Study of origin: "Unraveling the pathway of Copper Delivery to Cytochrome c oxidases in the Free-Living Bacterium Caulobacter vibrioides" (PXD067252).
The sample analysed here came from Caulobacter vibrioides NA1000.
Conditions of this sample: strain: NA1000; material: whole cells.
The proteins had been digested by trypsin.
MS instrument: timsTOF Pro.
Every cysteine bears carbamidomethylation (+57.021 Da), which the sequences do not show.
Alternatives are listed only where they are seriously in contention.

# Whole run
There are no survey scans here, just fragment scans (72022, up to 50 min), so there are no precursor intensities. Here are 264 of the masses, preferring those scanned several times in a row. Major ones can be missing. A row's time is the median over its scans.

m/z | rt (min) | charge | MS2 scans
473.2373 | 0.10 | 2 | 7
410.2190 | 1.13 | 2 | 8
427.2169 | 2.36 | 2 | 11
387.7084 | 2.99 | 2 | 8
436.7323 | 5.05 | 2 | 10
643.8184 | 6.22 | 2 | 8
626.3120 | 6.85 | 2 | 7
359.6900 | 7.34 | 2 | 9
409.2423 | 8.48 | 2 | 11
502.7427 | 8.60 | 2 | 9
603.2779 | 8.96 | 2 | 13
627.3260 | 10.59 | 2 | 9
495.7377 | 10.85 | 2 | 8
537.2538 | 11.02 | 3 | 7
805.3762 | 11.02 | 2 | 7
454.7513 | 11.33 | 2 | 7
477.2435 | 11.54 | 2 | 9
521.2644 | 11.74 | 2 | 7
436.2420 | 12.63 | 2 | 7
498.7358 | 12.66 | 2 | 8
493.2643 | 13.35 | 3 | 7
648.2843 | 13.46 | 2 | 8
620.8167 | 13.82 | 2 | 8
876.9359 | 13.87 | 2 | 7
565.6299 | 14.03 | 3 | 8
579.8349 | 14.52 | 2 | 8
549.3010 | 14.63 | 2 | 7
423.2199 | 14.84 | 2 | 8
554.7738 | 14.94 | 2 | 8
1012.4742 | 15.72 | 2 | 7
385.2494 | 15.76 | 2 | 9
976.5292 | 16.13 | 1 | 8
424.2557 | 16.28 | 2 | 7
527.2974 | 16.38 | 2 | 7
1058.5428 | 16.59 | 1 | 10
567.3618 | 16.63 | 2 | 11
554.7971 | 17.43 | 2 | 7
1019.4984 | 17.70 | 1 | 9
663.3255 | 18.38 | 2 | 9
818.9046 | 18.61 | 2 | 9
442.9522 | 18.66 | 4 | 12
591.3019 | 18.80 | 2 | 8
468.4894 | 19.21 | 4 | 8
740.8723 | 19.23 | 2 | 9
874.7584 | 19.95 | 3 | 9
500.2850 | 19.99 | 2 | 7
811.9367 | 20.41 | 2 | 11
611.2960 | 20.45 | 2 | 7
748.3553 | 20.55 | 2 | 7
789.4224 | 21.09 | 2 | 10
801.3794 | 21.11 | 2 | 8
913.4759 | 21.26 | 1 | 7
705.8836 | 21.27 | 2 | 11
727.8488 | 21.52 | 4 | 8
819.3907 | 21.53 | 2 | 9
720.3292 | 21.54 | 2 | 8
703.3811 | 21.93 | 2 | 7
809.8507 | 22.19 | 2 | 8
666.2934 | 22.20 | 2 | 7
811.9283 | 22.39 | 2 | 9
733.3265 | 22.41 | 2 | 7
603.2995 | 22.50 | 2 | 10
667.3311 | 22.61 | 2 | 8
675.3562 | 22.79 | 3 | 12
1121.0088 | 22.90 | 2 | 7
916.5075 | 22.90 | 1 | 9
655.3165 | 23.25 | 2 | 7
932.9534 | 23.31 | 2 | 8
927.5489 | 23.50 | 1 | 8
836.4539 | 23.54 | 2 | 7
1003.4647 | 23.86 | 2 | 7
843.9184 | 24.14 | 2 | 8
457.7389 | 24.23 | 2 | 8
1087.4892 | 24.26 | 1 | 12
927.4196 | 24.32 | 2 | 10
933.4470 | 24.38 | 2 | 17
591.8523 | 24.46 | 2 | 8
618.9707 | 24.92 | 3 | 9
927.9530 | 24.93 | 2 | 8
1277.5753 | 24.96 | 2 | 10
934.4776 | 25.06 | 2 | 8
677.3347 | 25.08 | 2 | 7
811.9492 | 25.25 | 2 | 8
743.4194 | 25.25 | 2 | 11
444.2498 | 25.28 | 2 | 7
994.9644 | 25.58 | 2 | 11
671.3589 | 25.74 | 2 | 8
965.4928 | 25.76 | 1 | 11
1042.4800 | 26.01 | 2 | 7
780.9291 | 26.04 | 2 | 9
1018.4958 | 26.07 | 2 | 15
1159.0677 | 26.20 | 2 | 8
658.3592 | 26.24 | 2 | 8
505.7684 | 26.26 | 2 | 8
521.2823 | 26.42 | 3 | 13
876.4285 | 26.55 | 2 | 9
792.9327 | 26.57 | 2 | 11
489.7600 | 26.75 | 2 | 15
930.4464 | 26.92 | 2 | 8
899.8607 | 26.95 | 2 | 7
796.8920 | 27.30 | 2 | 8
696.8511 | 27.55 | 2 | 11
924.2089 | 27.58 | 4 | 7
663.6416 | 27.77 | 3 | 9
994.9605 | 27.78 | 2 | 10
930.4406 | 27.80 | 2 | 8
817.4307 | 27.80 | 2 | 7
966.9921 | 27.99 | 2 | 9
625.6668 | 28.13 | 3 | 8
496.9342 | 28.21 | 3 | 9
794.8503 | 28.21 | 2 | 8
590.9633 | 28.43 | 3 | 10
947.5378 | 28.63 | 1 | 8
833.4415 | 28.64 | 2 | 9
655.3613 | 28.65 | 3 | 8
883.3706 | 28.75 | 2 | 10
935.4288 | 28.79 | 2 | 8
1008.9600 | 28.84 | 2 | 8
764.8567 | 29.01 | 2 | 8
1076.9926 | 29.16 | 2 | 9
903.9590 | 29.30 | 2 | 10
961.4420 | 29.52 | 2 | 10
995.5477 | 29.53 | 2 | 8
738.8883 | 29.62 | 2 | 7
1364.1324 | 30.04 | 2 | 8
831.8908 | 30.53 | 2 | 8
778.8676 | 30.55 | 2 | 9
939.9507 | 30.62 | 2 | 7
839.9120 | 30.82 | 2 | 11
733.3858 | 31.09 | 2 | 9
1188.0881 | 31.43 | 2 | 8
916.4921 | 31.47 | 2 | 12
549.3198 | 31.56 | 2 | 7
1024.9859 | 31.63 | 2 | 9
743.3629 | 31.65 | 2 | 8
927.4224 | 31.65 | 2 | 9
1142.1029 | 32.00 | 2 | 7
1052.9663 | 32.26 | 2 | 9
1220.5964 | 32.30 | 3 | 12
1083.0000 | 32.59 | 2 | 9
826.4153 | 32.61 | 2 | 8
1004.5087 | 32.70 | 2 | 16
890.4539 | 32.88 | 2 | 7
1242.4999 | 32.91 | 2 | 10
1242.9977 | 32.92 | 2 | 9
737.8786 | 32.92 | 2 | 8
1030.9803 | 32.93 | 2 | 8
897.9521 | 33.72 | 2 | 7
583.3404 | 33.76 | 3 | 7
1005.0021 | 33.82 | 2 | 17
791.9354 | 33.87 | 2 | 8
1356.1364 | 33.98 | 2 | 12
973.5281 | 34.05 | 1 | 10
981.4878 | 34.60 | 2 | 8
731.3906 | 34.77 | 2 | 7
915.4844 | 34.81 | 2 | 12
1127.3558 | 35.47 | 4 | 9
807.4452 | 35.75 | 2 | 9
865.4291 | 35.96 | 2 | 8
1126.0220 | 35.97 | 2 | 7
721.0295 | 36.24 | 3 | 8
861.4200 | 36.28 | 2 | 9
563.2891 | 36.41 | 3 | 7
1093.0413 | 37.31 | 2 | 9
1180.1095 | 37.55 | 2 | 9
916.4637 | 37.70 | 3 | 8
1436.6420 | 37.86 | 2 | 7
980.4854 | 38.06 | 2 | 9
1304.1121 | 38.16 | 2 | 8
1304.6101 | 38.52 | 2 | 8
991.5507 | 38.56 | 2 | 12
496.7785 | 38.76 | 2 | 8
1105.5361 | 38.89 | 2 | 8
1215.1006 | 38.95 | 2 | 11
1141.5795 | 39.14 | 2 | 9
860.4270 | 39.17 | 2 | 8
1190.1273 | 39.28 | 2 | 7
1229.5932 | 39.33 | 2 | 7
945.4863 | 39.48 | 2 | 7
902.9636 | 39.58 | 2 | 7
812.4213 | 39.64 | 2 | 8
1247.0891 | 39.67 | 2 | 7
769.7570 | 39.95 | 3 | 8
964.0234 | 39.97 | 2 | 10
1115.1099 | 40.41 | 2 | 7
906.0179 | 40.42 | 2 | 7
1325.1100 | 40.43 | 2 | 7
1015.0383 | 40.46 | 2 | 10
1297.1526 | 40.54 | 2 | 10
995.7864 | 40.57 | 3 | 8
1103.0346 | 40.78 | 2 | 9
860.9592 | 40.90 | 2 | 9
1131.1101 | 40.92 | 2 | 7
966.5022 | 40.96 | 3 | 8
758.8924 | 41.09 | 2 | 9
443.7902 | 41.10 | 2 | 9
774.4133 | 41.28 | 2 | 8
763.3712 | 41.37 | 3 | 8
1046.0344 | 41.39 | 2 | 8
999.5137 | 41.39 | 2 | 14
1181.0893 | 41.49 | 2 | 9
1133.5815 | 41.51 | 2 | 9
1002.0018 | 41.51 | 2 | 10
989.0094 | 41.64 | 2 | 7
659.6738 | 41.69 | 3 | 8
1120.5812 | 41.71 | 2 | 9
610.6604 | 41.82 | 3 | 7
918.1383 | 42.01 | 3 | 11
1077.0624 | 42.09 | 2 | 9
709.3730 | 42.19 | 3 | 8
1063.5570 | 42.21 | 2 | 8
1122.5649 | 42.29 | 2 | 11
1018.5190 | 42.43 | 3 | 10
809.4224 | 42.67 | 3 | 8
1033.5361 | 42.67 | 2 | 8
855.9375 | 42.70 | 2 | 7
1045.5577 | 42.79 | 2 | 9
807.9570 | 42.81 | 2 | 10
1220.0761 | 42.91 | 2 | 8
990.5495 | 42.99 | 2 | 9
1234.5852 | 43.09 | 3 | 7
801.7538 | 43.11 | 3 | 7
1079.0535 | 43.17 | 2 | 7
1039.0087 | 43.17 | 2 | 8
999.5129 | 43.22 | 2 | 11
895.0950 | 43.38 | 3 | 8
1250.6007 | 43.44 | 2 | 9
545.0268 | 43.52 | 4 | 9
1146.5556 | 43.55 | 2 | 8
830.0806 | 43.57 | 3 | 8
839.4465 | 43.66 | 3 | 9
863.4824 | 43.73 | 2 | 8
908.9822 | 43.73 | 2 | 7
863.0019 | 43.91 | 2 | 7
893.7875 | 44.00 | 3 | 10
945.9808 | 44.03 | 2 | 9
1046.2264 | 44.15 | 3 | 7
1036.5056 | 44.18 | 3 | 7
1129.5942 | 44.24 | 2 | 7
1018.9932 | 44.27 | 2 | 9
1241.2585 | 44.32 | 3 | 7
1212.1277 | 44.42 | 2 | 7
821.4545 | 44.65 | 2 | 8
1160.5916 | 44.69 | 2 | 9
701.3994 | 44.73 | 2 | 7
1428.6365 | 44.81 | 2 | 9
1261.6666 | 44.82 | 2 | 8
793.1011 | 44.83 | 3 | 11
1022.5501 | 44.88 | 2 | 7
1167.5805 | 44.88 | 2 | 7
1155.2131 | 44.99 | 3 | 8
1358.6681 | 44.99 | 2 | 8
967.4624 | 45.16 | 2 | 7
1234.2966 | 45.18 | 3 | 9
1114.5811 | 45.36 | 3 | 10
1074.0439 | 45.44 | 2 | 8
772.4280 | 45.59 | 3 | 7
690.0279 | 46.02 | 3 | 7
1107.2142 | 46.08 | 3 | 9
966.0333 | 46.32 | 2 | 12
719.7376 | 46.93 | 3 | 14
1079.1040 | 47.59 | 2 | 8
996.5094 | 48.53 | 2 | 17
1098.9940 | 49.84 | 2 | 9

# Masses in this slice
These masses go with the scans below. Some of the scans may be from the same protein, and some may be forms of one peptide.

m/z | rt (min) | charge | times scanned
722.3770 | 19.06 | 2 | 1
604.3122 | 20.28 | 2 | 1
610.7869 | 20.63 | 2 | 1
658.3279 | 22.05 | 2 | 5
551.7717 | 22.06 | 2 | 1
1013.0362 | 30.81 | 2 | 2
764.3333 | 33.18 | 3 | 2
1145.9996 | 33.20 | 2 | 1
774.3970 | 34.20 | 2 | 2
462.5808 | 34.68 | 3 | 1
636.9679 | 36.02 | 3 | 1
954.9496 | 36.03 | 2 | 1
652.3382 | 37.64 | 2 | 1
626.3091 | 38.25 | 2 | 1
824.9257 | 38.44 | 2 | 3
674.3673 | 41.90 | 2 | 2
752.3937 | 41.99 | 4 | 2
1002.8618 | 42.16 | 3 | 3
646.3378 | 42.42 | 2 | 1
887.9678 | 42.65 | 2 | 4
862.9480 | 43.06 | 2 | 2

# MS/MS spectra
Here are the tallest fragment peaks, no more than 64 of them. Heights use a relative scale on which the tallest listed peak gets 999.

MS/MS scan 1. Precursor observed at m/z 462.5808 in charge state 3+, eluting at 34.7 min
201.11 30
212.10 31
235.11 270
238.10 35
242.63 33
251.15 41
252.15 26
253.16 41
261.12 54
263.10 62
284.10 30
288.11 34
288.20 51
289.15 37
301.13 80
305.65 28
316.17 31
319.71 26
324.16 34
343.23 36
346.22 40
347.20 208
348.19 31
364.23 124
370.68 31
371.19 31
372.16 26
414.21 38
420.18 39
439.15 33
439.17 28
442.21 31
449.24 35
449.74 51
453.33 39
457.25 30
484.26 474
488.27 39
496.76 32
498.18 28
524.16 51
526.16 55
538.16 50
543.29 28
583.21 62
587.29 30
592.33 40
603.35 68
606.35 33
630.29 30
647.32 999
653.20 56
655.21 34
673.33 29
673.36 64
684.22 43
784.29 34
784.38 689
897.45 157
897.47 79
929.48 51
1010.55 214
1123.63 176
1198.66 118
Peak labels:
* 347.20 = y3
* 484.26 = y4
* 242.63 = y4++
* 647.32 = y5
* 324.16 = y5++
* 784.38 = y6
* 897.47 = y7
* 449.24 = y7++
* 1010.55 = y8
* 1123.63 = y9
* 263.10 = b2
* 630.29 = y5-NH3
* 235.11 = a2
* 348.19 = a3
* 251.15 = int. LH
* 364.23 = int. ILH
* 414.21 = int. LHY
Best candidate: DFIILHYHATR - firm

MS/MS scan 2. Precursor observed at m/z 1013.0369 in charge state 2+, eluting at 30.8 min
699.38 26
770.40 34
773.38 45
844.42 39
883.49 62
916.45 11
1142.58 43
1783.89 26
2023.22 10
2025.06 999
Peak labels:
* 773.38 = y7
* 844.42 = y8
* 1142.58 = y12
* 1783.89 = y18
* 699.38 = b6
* 770.40 = b7
* 883.49 = b8
* 2025.06 = prec
Best candidate: LKQEAEAIGAVAAPTDVADR - good

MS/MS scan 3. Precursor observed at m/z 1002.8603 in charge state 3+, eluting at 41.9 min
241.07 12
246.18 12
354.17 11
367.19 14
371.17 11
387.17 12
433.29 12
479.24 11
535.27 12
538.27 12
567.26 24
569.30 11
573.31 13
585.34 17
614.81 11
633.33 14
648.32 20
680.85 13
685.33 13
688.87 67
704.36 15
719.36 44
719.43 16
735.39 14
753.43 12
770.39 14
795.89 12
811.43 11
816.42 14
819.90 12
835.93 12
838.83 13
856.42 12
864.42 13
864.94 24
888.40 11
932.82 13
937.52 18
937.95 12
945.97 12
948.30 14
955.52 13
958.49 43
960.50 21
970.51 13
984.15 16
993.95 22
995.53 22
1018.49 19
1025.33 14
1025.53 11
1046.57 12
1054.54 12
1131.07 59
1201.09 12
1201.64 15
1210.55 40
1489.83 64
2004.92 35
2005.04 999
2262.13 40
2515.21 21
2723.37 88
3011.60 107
Peak labels:
* 719.36 = y7
* 856.42 = y8
* 479.24 = y9++
* 614.81 = y12++
* 1131.07 = y22++
* 2723.37 = y26
* 958.49 = b9
* 688.87 = b13++
* 1489.83 = b14
* 1025.53 = b20++
* 685.33 = y14-NH3++
Best candidate: VLAPIDHPDPAHLLMTGTGLTHLGSAESR - good

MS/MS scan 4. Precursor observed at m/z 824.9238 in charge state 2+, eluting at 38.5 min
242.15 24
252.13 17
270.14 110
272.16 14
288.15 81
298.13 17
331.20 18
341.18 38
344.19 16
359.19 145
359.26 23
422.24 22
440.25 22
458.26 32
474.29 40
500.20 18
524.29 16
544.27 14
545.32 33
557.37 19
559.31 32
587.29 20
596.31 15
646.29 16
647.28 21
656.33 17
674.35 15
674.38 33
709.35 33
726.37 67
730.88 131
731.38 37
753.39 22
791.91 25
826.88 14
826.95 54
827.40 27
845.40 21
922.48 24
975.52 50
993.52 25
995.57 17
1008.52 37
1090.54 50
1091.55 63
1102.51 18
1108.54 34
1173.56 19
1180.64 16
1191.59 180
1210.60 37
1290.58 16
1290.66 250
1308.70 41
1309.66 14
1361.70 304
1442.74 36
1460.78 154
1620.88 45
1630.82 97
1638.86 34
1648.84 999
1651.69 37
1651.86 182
Peak labels:
* 359.26 = y3
* 474.29 = y4
* 545.32 = y5
* 674.38 = y6
* 922.48 = y8
* 993.52 = y9
* 1090.54 = y10
* 1191.59 = y11
* 596.31 = y11++
* 1290.66 = y12
* 1361.70 = y13
* 1460.78 = y14
* 730.88 = y14++
* 288.15 = b3
* 359.19 = b4
* 458.26 = b5
* 559.31 = b6
* 656.33 = b7
* 1290.58 = b13
* 975.52 = y9-H2O
* 1173.56 = y11-H2O
* 587.29 = y11-H2O++
* 1442.74 = y14-H2O
* 270.14 = b3-H2O
* 341.18 = b4-H2O
* 440.25 = b5-H2O
* 709.35 = b8-H2O
* 331.20 = a4
* 1648.84 = prec
* 272.16 = int. TVA
* 1091.55 = y10 isotope
Best candidate: STVAVTD[Dehydrated]ATFEADVLK - fair or STVAVT[Dehydrated]DATFEADVLK - speculative
Localization is not certain.

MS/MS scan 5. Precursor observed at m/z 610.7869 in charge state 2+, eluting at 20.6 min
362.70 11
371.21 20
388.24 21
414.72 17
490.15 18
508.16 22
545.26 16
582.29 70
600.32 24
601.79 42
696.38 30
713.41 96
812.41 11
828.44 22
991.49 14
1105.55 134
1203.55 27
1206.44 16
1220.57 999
Peak labels:
* 388.24 = y3
* 600.32 = y5
* 713.41 = y6
* 828.44 = y7
* 414.72 = y7++
* 991.49 = y8
* 1105.55 = y9
* 508.16 = b4
* 371.21 = y3-NH3
* 696.38 = y6-NH3
* 490.15 = b4-H2O
* 601.79 = prec-H2O++
* 1220.57 = prec
Best candidate: DNYDLPDGRR - firm

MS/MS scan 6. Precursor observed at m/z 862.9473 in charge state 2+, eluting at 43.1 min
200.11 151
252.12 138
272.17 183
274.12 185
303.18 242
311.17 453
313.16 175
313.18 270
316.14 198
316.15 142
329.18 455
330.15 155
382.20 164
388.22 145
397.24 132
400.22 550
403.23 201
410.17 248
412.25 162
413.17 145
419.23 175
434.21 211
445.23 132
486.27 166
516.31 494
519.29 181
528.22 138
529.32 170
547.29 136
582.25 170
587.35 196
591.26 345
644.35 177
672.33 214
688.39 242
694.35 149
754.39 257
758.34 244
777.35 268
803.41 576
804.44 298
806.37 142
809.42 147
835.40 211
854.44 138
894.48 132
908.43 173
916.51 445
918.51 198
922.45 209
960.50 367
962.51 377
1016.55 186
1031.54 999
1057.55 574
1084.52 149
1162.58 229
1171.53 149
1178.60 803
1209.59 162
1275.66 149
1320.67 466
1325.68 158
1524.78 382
Peak labels:
* 403.23 = y4
* 516.31 = y5
* 587.35 = y6
* 688.39 = y7
* 803.41 = y8
* 916.51 = y9
* 1031.54 = y10
* 1178.60 = y11
* 1325.68 = y12
* 1524.78 = y14
* 329.18 = b3
* 400.22 = b4
* 547.29 = b5
* 694.35 = b6
* 922.45 = b8
* 1209.59 = b11
* 754.39 = y14-NH3++
* 311.17 = b3-H2O
* 382.20 = b4-H2O
* 519.29 = a5
* 894.48 = a8
* 854.44 = prec-NH3++
* 410.17 = int. FFD
Best candidate: LSQAFFDIDTALGQAK - firm

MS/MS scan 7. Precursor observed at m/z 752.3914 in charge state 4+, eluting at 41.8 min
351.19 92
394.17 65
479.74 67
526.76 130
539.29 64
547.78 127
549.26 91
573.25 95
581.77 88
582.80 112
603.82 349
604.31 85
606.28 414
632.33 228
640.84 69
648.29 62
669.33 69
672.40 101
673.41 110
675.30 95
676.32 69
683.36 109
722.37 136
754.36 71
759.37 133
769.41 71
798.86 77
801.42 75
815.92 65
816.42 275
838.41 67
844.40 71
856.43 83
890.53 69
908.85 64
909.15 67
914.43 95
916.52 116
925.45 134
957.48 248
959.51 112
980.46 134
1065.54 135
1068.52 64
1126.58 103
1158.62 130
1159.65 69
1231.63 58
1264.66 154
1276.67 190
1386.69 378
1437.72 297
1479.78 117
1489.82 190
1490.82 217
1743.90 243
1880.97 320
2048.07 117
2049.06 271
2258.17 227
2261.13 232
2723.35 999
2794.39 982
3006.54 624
The same neutral mass as scan 3, in a different charge state and at about the same time. Shared peaks include that scan's b14, y8 and y26.
Peak labels:
* 549.26 = y5
* 606.28 = y6
* 856.43 = y8
* 957.48 = y9
* 1386.69 = y14
* 759.37 = y15++
* 815.92 = y16++
* 1743.90 = y17
* 1880.97 = y18
* 2049.06 = y20
* 2261.13 = y22
* 838.41 = y24+++
* 2723.35 = y26
* 2794.39 = y27
* 1126.58 = b11
* 632.33 = b12++
* 1489.82 = b14
* 3006.54 = prec
* 1490.82 = b14 isotope
Best candidate: VLAPIDHPDPAHLLMTGTGLTHLGSAESR - firm

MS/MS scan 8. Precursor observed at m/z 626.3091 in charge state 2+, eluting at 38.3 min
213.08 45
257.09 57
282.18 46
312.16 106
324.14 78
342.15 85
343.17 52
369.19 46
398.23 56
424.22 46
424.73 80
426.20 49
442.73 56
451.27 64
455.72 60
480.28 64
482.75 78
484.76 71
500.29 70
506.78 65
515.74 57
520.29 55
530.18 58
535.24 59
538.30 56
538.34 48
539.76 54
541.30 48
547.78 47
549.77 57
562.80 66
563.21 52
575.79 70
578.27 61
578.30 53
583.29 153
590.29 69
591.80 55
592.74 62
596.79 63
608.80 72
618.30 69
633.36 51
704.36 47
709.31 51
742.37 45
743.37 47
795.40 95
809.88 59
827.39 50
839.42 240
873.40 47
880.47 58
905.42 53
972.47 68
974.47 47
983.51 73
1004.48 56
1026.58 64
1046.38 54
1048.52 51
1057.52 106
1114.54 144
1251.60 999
Peak labels:
* 742.37 = y5
* 839.42 = y6
* 1057.52 = y8
* 1114.54 = y9
* 342.15 = b3
* 578.27 = y4-NH3
* 324.14 = b3-H2O
* 873.40 = b8-H2O
* 1251.60 = prec
Best candidate: HGFAPFAYWR - firm

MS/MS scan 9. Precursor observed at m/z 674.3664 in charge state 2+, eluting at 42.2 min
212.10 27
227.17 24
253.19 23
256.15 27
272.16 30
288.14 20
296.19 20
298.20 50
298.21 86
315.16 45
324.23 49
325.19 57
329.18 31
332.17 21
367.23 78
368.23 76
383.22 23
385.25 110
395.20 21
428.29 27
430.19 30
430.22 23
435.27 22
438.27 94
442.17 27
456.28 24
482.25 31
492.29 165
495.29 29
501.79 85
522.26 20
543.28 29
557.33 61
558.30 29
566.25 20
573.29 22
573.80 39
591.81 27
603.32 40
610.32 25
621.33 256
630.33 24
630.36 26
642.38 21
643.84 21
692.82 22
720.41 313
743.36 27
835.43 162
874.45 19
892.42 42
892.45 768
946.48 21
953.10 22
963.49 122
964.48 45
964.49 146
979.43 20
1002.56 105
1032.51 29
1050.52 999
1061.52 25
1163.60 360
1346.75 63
Peak labels:
* 435.27 = y3
* 492.29 = y4
* 621.33 = y5
* 720.41 = y6
* 835.43 = y7
* 892.45 = y8
* 963.49 = y9
* 482.25 = y9++
* 1050.52 = y10
* 1163.60 = y11
* 298.21 = b3
* 385.25 = b4
* 456.28 = b5
* 603.32 = y5-H2O
* 874.45 = y8-H2O
* 1032.51 = y10-H2O
* 573.29 = y11-H2O++
* 573.80 = y11-NH3++
* 630.33 = y12-NH3++
* 367.23 = b4-H2O
* 438.27 = b5-H2O
* 495.29 = b6-H2O
* 610.32 = b7-H2O
* 428.29 = a5
* 329.18 = int. LSAG
* 964.49 = y9 isotope
Best candidate: ALLSAGDVEGFLR - firm

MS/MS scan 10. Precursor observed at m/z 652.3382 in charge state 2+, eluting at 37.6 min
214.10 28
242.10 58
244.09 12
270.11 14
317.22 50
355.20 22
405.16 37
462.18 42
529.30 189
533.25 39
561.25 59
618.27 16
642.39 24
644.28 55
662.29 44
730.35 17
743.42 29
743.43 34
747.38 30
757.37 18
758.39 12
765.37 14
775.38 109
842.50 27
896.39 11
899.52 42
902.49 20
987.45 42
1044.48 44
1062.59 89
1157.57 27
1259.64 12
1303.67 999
Peak labels: none made
Best candidate: unidentified

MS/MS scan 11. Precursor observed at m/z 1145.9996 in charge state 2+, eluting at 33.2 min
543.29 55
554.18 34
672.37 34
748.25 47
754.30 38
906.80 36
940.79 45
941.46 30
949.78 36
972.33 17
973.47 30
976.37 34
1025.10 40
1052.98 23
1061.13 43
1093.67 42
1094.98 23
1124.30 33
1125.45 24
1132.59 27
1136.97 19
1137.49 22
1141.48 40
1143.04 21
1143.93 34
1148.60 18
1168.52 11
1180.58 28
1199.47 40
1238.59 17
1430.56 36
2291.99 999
Peak labels:
* 543.29 = y5
* 1238.59 = y11
* 1052.98 = y19++
* 554.18 = b5
* 754.30 = b7
* 1136.97 = prec-H2O++
* 1137.49 = prec-NH3++
Best candidate: ADHDDLSPDSAPPWDEAPAER - good

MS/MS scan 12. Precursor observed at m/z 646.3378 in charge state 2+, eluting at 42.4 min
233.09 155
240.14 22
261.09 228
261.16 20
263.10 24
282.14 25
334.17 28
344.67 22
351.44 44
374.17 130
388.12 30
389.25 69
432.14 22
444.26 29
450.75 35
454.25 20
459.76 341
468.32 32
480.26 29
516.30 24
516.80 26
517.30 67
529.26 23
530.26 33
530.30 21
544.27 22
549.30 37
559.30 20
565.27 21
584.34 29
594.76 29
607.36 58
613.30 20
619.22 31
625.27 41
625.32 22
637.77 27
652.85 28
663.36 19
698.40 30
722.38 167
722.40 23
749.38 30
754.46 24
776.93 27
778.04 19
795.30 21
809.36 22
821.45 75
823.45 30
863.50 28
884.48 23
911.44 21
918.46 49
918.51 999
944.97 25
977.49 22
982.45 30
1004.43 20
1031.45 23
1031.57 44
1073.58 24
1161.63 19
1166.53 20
Peak labels:
* 389.25 = y3
* 607.36 = y5
* 722.38 = y6
* 821.45 = y7
* 918.51 = y8
* 459.76 = y8++
* 1031.57 = y9
* 516.30 = y9++
* 261.09 = b2
* 374.17 = b3
* 450.75 = y8-H2O++
* 233.09 = a2
* 516.80 = y9++ isotope
Best candidate: MEIPVDFATLR - firm

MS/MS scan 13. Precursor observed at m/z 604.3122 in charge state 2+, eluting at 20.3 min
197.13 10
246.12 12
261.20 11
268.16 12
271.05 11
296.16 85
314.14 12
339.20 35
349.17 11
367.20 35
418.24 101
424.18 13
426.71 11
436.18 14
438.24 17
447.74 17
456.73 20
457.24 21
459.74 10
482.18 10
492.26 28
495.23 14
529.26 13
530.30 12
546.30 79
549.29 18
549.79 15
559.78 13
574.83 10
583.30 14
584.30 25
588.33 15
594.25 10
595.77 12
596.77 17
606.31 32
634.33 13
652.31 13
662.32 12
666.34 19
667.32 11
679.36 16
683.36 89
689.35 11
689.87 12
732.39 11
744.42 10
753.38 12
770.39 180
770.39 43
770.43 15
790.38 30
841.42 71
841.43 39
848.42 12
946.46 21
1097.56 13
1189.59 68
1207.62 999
Peak labels:
* 418.24 = y4
* 546.30 = y5
* 683.36 = y6
* 770.39 = y7
* 841.43 = y8
* 456.73 = y9++
* 492.26 = y10++
* 296.16 = b3
* 367.20 = b4
* 438.24 = b5
* 662.32 = b7
* 790.38 = b8
* 946.46 = b10
* 666.34 = y6-NH3
* 197.13 = a2
* 268.16 = a3
* 339.20 = a4
* 634.33 = a7
* 1207.62 = prec
* 457.24 = y9++ isotope
Best candidate: [Gln->pyro-Glu]-QIAAASHQGVSR - firm

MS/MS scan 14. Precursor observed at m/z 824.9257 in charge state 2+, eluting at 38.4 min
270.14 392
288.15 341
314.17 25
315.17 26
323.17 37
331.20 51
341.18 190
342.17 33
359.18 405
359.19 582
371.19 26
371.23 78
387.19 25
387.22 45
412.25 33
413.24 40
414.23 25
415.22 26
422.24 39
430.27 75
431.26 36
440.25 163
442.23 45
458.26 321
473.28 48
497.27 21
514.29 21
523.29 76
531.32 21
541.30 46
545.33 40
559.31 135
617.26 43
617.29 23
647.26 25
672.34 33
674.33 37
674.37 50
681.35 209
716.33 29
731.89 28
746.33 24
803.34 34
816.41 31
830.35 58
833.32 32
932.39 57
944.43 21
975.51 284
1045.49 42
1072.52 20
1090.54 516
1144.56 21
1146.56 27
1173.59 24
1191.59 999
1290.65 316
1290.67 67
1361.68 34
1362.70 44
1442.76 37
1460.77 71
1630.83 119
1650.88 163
Peak labels:
* 545.33 = y5
* 674.37 = y6
* 975.51 = y9
* 1090.54 = y10
* 1191.59 = y11
* 1290.65 = y12
* 1361.68 = y13
* 681.35 = y13++
* 1460.77 = y14
* 288.15 = b3
* 359.19 = b4
* 458.26 = b5
* 559.31 = b6
* 674.33 = b7
* 1173.59 = y11-H2O
* 672.34 = y13-H2O++
* 1442.76 = y14-H2O
* 270.14 = b3-H2O
* 341.18 = b4-H2O
* 440.25 = b5-H2O
* 541.30 = b6-H2O
* 331.20 = a4
* 430.27 = a5
* 816.41 = prec-NH3++
* 371.23 = int. TVAV
* 387.19 = int. AVTD
* 1362.70 = y13 isotope
Best candidate: STVAVTDAT[Dehydrated]FEADVLK - good

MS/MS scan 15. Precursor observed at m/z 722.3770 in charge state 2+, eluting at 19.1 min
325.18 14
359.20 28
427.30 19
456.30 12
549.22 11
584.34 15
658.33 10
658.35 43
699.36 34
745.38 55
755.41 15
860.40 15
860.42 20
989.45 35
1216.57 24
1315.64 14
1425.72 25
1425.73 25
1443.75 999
Peak labels:
* 359.20 = y3
* 658.35 = y6
* 745.38 = y7
* 989.45 = y9
* 1216.57 = y11
* 1315.64 = y12
* 658.33 = y12++
* 584.34 = b5
* 699.36 = b6
* 325.18 = b3-NH3
* 1443.75 = prec
Best candidate: KVNIEDSPTTPSR - firm

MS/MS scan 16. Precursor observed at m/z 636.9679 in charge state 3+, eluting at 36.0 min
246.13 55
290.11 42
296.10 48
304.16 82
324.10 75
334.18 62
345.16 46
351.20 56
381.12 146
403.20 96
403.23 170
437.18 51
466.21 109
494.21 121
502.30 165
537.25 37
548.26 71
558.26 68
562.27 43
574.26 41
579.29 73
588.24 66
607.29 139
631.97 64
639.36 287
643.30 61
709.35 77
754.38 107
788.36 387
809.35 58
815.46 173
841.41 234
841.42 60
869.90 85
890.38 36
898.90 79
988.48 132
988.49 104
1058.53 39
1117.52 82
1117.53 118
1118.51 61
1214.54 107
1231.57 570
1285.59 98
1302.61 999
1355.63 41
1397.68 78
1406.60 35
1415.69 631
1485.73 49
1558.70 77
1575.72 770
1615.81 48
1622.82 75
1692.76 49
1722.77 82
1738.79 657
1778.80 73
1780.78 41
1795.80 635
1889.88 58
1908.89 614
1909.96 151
Peak labels:
* 304.16 = y2
* 403.23 = y3
* 502.30 = y4
* 639.36 = y5
* 754.38 = y6
* 841.42 = y7
* 988.48 = y8
* 1117.53 = y9
* 1231.57 = y10
* 1302.61 = y11
* 1415.69 = y12
* 1575.72 = y13
* 788.36 = y13++
* 1738.79 = y14
* 869.90 = y14++
* 1795.80 = y15
* 334.18 = b3
* 494.21 = b4
* 607.29 = b5
* 1214.54 = y10-NH3
* 1285.59 = y11-NH3
* 643.30 = y11-NH3++
* 1397.68 = y12-H2O
* 1558.70 = y13-NH3
* 466.21 = a4
* 579.29 = a5
* 1908.89 = prec
* 324.10 = int. YC
* 381.12 = int. GYC
* 437.18 = int. YCL
Best candidate: LGYCLANEFSDHVVER - firm

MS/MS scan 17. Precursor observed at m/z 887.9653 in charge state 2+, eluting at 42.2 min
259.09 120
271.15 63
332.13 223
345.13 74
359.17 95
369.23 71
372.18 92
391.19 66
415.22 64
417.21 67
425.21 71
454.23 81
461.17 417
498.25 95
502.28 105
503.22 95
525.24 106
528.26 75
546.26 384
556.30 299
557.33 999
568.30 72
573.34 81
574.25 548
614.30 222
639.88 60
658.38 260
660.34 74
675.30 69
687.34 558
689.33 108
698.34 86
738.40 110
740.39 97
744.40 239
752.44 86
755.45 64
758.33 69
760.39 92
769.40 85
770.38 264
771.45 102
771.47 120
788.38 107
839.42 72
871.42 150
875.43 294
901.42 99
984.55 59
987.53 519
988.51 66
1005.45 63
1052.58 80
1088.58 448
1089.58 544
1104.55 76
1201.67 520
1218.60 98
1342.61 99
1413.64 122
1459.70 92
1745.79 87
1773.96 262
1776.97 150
Peak labels:
* 557.33 = y5
* 658.38 = y6
* 771.47 = y7
* 987.53 = y9
* 1088.58 = y10
* 1201.67 = y11
* 332.13 = b3
* 461.17 = b4
* 574.25 = b5
* 687.34 = b6
* 788.38 = b7
* 1218.60 = b11
* 770.38 = b7-H2O
* 871.42 = b8-H2O
* 546.26 = a5
* 760.39 = a7
* 259.09 = int. EE
* 372.18 = int. EEL
* 503.22 = int. MEEL
* 1089.58 = y10 isotope
Best candidate: AMEELLTTDLTPELAK - firm

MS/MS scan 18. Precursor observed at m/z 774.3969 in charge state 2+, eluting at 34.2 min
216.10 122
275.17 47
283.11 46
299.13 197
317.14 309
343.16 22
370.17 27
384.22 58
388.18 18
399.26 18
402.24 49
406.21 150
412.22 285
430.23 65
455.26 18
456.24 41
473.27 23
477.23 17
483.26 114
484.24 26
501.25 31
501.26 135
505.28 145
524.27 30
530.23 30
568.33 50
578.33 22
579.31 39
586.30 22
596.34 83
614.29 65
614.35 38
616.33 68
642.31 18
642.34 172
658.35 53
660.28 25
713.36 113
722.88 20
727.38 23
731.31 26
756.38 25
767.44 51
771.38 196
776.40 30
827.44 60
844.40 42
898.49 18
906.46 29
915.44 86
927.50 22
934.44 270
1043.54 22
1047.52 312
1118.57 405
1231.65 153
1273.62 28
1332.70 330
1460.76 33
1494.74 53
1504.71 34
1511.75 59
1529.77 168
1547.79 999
Peak labels:
* 275.17 = y3
* 406.21 = y4
* 505.28 = y5
* 642.34 = y6
* 771.38 = y7
* 934.44 = y8
* 1047.52 = y9
* 524.27 = y9++
* 1118.57 = y10
* 1231.65 = y11
* 616.33 = y11++
* 1332.70 = y12
* 1460.76 = y13
* 216.10 = b2
* 317.14 = b3
* 430.23 = b4
* 501.26 = b5
* 614.35 = b6
* 906.46 = b8
* 1273.62 = b11
* 299.13 = b3-H2O
* 412.22 = b4-H2O
* 483.26 = b5-H2O
* 484.24 = b5-NH3
* 596.34 = b6-H2O
* 402.24 = a4
* 473.27 = a5
* 1547.79 = prec
* 399.26 = int. TIAL
* 477.23 = int. ALYE
Best candidate: SQTIALYEHVMAGK - firm

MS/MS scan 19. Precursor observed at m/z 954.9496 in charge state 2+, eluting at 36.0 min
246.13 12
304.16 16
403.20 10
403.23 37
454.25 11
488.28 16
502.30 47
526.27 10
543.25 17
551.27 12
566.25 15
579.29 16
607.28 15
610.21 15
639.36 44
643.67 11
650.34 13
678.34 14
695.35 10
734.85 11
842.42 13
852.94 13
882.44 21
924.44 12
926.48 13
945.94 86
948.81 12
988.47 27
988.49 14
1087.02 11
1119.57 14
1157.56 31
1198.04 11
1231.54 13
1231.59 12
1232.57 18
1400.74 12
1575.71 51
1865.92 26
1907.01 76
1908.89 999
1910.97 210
The same neutral mass as scan 16, at another charge and at about the same time. Recurring here: scan 16's b5, y2, y3, y4, y5, y8, y10 and y13.
Peak labels:
* 304.16 = y2
* 403.23 = y3
* 502.30 = y4
* 639.36 = y5
* 988.49 = y8
* 1231.59 = y10
* 1575.71 = y13
* 607.28 = b5
* 678.34 = b6
* 650.34 = a6
* 945.94 = prec-H2O++
* 1908.89 = prec
Best candidate: LGYCLANEFSDHVVER - firm

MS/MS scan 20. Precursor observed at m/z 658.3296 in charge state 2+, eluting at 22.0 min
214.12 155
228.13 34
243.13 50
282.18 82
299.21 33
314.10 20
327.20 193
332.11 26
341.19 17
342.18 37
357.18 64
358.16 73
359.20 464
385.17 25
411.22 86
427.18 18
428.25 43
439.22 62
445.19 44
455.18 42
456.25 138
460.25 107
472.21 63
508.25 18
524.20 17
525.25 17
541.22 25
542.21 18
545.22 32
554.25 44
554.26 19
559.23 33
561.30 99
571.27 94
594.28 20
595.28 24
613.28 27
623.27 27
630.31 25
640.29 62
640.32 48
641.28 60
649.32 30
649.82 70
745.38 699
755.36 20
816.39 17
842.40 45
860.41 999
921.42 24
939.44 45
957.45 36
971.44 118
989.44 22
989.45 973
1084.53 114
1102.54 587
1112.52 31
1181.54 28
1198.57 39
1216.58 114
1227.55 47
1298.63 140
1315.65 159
Against scan 15, this peptide measures about 128.09 Da lighter. The peaks in common include scan 15's y3, y7, y9 and y11. Shifted by that mass: that scan's b5 to 456.25 (b4 here), b6 to 571.27 (b5 here).
Peak labels:
* 359.20 = y3
* 460.25 = y4
* 561.30 = y5
* 745.38 = y7
* 860.41 = y8
* 989.45 = y9
* 1102.54 = y10
* 1216.58 = y11
* 214.12 = b2
* 327.20 = b3
* 456.25 = b4
* 571.27 = b5
* 755.36 = b7
* 957.45 = b9
* 341.19 = y3-H2O
* 342.18 = y3-NH3
* 842.40 = y8-H2O
* 971.44 = y9-H2O
* 1084.53 = y10-H2O
* 1198.57 = y11-H2O
* 439.22 = b4-NH3
* 554.25 = b5-NH3
* 640.29 = b6-H2O
* 641.28 = b6-NH3
* 939.44 = b9-H2O
* 299.21 = a3
* 428.25 = a4
* 649.32 = prec-H2O++
* 649.82 = prec-NH3++
* 1315.65 = prec
* 228.13 = int. NI
* 243.13 = int. IE
* 314.10 = int. EDS-H2O
* 332.11 = int. EDS
* 357.18 = int. NIE
* 358.16 = int. IED
* 445.19 = int. IEDS
* 472.21 = int. NIED
Best candidate: VNIEDSPTTPSR - firm

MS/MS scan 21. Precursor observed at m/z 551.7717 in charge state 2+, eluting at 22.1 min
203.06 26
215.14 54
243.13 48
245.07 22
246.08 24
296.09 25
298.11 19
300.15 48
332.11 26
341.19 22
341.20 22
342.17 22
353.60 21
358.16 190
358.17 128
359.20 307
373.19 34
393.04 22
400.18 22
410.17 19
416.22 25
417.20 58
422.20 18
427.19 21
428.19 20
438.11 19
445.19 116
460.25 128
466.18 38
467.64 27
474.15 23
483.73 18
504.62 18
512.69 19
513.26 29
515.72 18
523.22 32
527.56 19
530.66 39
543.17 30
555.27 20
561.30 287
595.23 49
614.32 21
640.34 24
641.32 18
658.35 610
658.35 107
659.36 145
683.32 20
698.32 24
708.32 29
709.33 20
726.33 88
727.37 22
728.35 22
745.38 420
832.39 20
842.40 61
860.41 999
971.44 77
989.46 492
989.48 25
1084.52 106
Against scan 20, the neutral mass is about 213.12 Da lighter. The peaks in common include that scan's y3, y4, y5, y7, y8 and y9. Shifted by that mass: scan 20's b4 to 243.13 (b2 here), b5 to 358.16 (b3 here).
Peak labels:
* 359.20 = y3
* 460.25 = y4
* 561.30 = y5
* 658.35 = y6
* 745.38 = y7
* 373.19 = y7++
* 860.41 = y8
* 989.46 = y9
* 243.13 = b2
* 358.16 = b3
* 445.19 = b4
* 341.20 = y3-H2O
* 342.17 = y3-NH3
* 640.34 = y6-H2O
* 641.32 = y6-NH3
* 727.37 = y7-H2O
* 728.35 = y7-NH3
* 842.40 = y8-H2O
* 422.20 = y8-NH3++
* 971.44 = y9-H2O
* 726.33 = b7-H2O
* 215.14 = a2
* 417.20 = a4
* 245.07 = int. ED
* 300.15 = int. PTT
* 332.11 = int. EDS
Best candidate: IEDSPTTPSR - firm

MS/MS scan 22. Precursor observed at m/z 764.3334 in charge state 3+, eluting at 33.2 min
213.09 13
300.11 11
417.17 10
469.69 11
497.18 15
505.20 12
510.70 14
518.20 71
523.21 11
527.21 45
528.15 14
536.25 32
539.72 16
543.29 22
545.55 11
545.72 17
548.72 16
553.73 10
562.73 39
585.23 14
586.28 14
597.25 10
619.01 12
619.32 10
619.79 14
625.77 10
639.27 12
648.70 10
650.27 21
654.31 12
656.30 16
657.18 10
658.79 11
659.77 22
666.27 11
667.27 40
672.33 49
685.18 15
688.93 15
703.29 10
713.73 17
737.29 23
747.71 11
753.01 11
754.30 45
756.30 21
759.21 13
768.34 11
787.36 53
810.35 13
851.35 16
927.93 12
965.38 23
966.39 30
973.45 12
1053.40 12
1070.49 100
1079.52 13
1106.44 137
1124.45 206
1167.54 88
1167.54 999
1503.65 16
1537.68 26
Peak labels:
* 543.29 = y5
* 672.33 = y6
* 787.36 = y7
* 973.45 = y8
* 1070.49 = y9
* 1167.54 = y10
* 619.79 = y11++
* 1537.68 = y14
* 667.27 = b6
* 754.30 = b7
* 851.35 = b8
* 966.39 = b9
* 1053.40 = b10
* 527.21 = b10++
* 1124.45 = b11
* 562.73 = b11++
* 659.77 = b13++
* 654.31 = y6-H2O
* 417.17 = b8-H2O++
* 518.20 = b10-H2O++
* 1106.44 = b11-H2O
* 639.27 = a6
* 213.09 = int. PD
Best candidate: ADHDDLSPDSAPPWDEAPAER - firm

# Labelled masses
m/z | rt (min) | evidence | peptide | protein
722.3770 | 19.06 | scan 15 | KVNIEDSPTTPSR | Thioredoxin (A0A0H3CDN9)
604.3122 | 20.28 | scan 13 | [Gln->pyro-Glu]-QIAAASHQGVSR | Type IV secretory pathway, VirB11 ATPase (A0A0H3C9Y5)
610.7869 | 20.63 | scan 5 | DNYDLPDGRR | purC2
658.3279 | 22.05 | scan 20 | VNIEDSPTTPSR | Thioredoxin (A0A0H3CDN9)
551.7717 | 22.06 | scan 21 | IEDSPTTPSR | Thioredoxin (A0A0H3CDN9)
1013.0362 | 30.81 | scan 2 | LKQEAEAIGAVAAPTDVADR | Short chain dehydrogenase (A0A0H3CG21)
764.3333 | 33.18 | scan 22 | ADHDDLSPDSAPPWDEAPAER | dnaX
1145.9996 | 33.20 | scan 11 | ADHDDLSPDSAPPWDEAPAER | dnaX
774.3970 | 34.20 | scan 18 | SQTIALYEHVMAGK | dnaX
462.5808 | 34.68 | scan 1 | DFIILHYHATR | Pyridine nucleotide-disulfide oxidoreductase (A0A0H3C8H6)
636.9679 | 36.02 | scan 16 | LGYCLANEFSDHVVER | Fumarylacetoacetate (FAA) hydrolase family protein (A0A0H3C821)
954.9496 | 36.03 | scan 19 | LGYCLANEFSDHVVER | Fumarylacetoacetate (FAA) hydrolase family protein (A0A0H3C821)
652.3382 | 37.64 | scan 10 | unknown | -
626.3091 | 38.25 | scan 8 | HGFAPFAYWR | uppP
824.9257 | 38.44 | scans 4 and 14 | STVAVTDAT[Dehydrated]FEADVLK | Thioredoxin (A0A0H3CDN9)
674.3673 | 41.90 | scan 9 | ALLSAGDVEGFLR | Type IV secretory pathway, VirB11 ATPase (A0A0H3C9Y5)
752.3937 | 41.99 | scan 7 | VLAPIDHPDPAHLLMTGTGLTHLGSAESR | Fumarylacetoacetate (FAA) hydrolase family protein (A0A0H3C821)
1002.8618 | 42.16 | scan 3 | VLAPIDHPDPAHLLMTGTGLTHLGSAESR | Fumarylacetoacetate (FAA) hydrolase family protein (A0A0H3C821)
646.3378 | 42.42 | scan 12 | MEIPVDFATLR | cydB
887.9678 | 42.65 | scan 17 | AMEELLTTDLTPELAK | Esterase lipase Family protein (A0A0H3C6Q2)
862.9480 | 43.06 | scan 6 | LSQAFFDIDTALGQAK | PBP2-family ligand-binding transcriptional regulator (A0A0H3CB49)

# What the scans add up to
- Scans 3, 7, 16 and 19: 2 peptides of Fumarylacetoacetate (FAA) hydrolase family protein (CCNA_01486, A0A0H3C821). These scans cover residues 73-101 and 192-207 of its 336 residues.
- Scans 4, 14, 15, 20 and 21: 4 peptides of Thioredoxin (CCNA_03653, A0A0H3CDN9). These scans cover residues 2-17 and 56-68 of its 110 residues.
- Scans 9 and 13: 2 peptides of Type IV secretory pathway, VirB11 ATPase (CCNA_02505, A0A0H3C9Y5). These scans cover residues 62-73 and 140-152 of its 322 residues.
- Scans 11, 18 and 22: 2 peptides of DNA polymerase III subunit gamma/tau (dnaX, A0A0H3C6E2). These scans cover residues 2-22 and 306-319 of its 608 residues.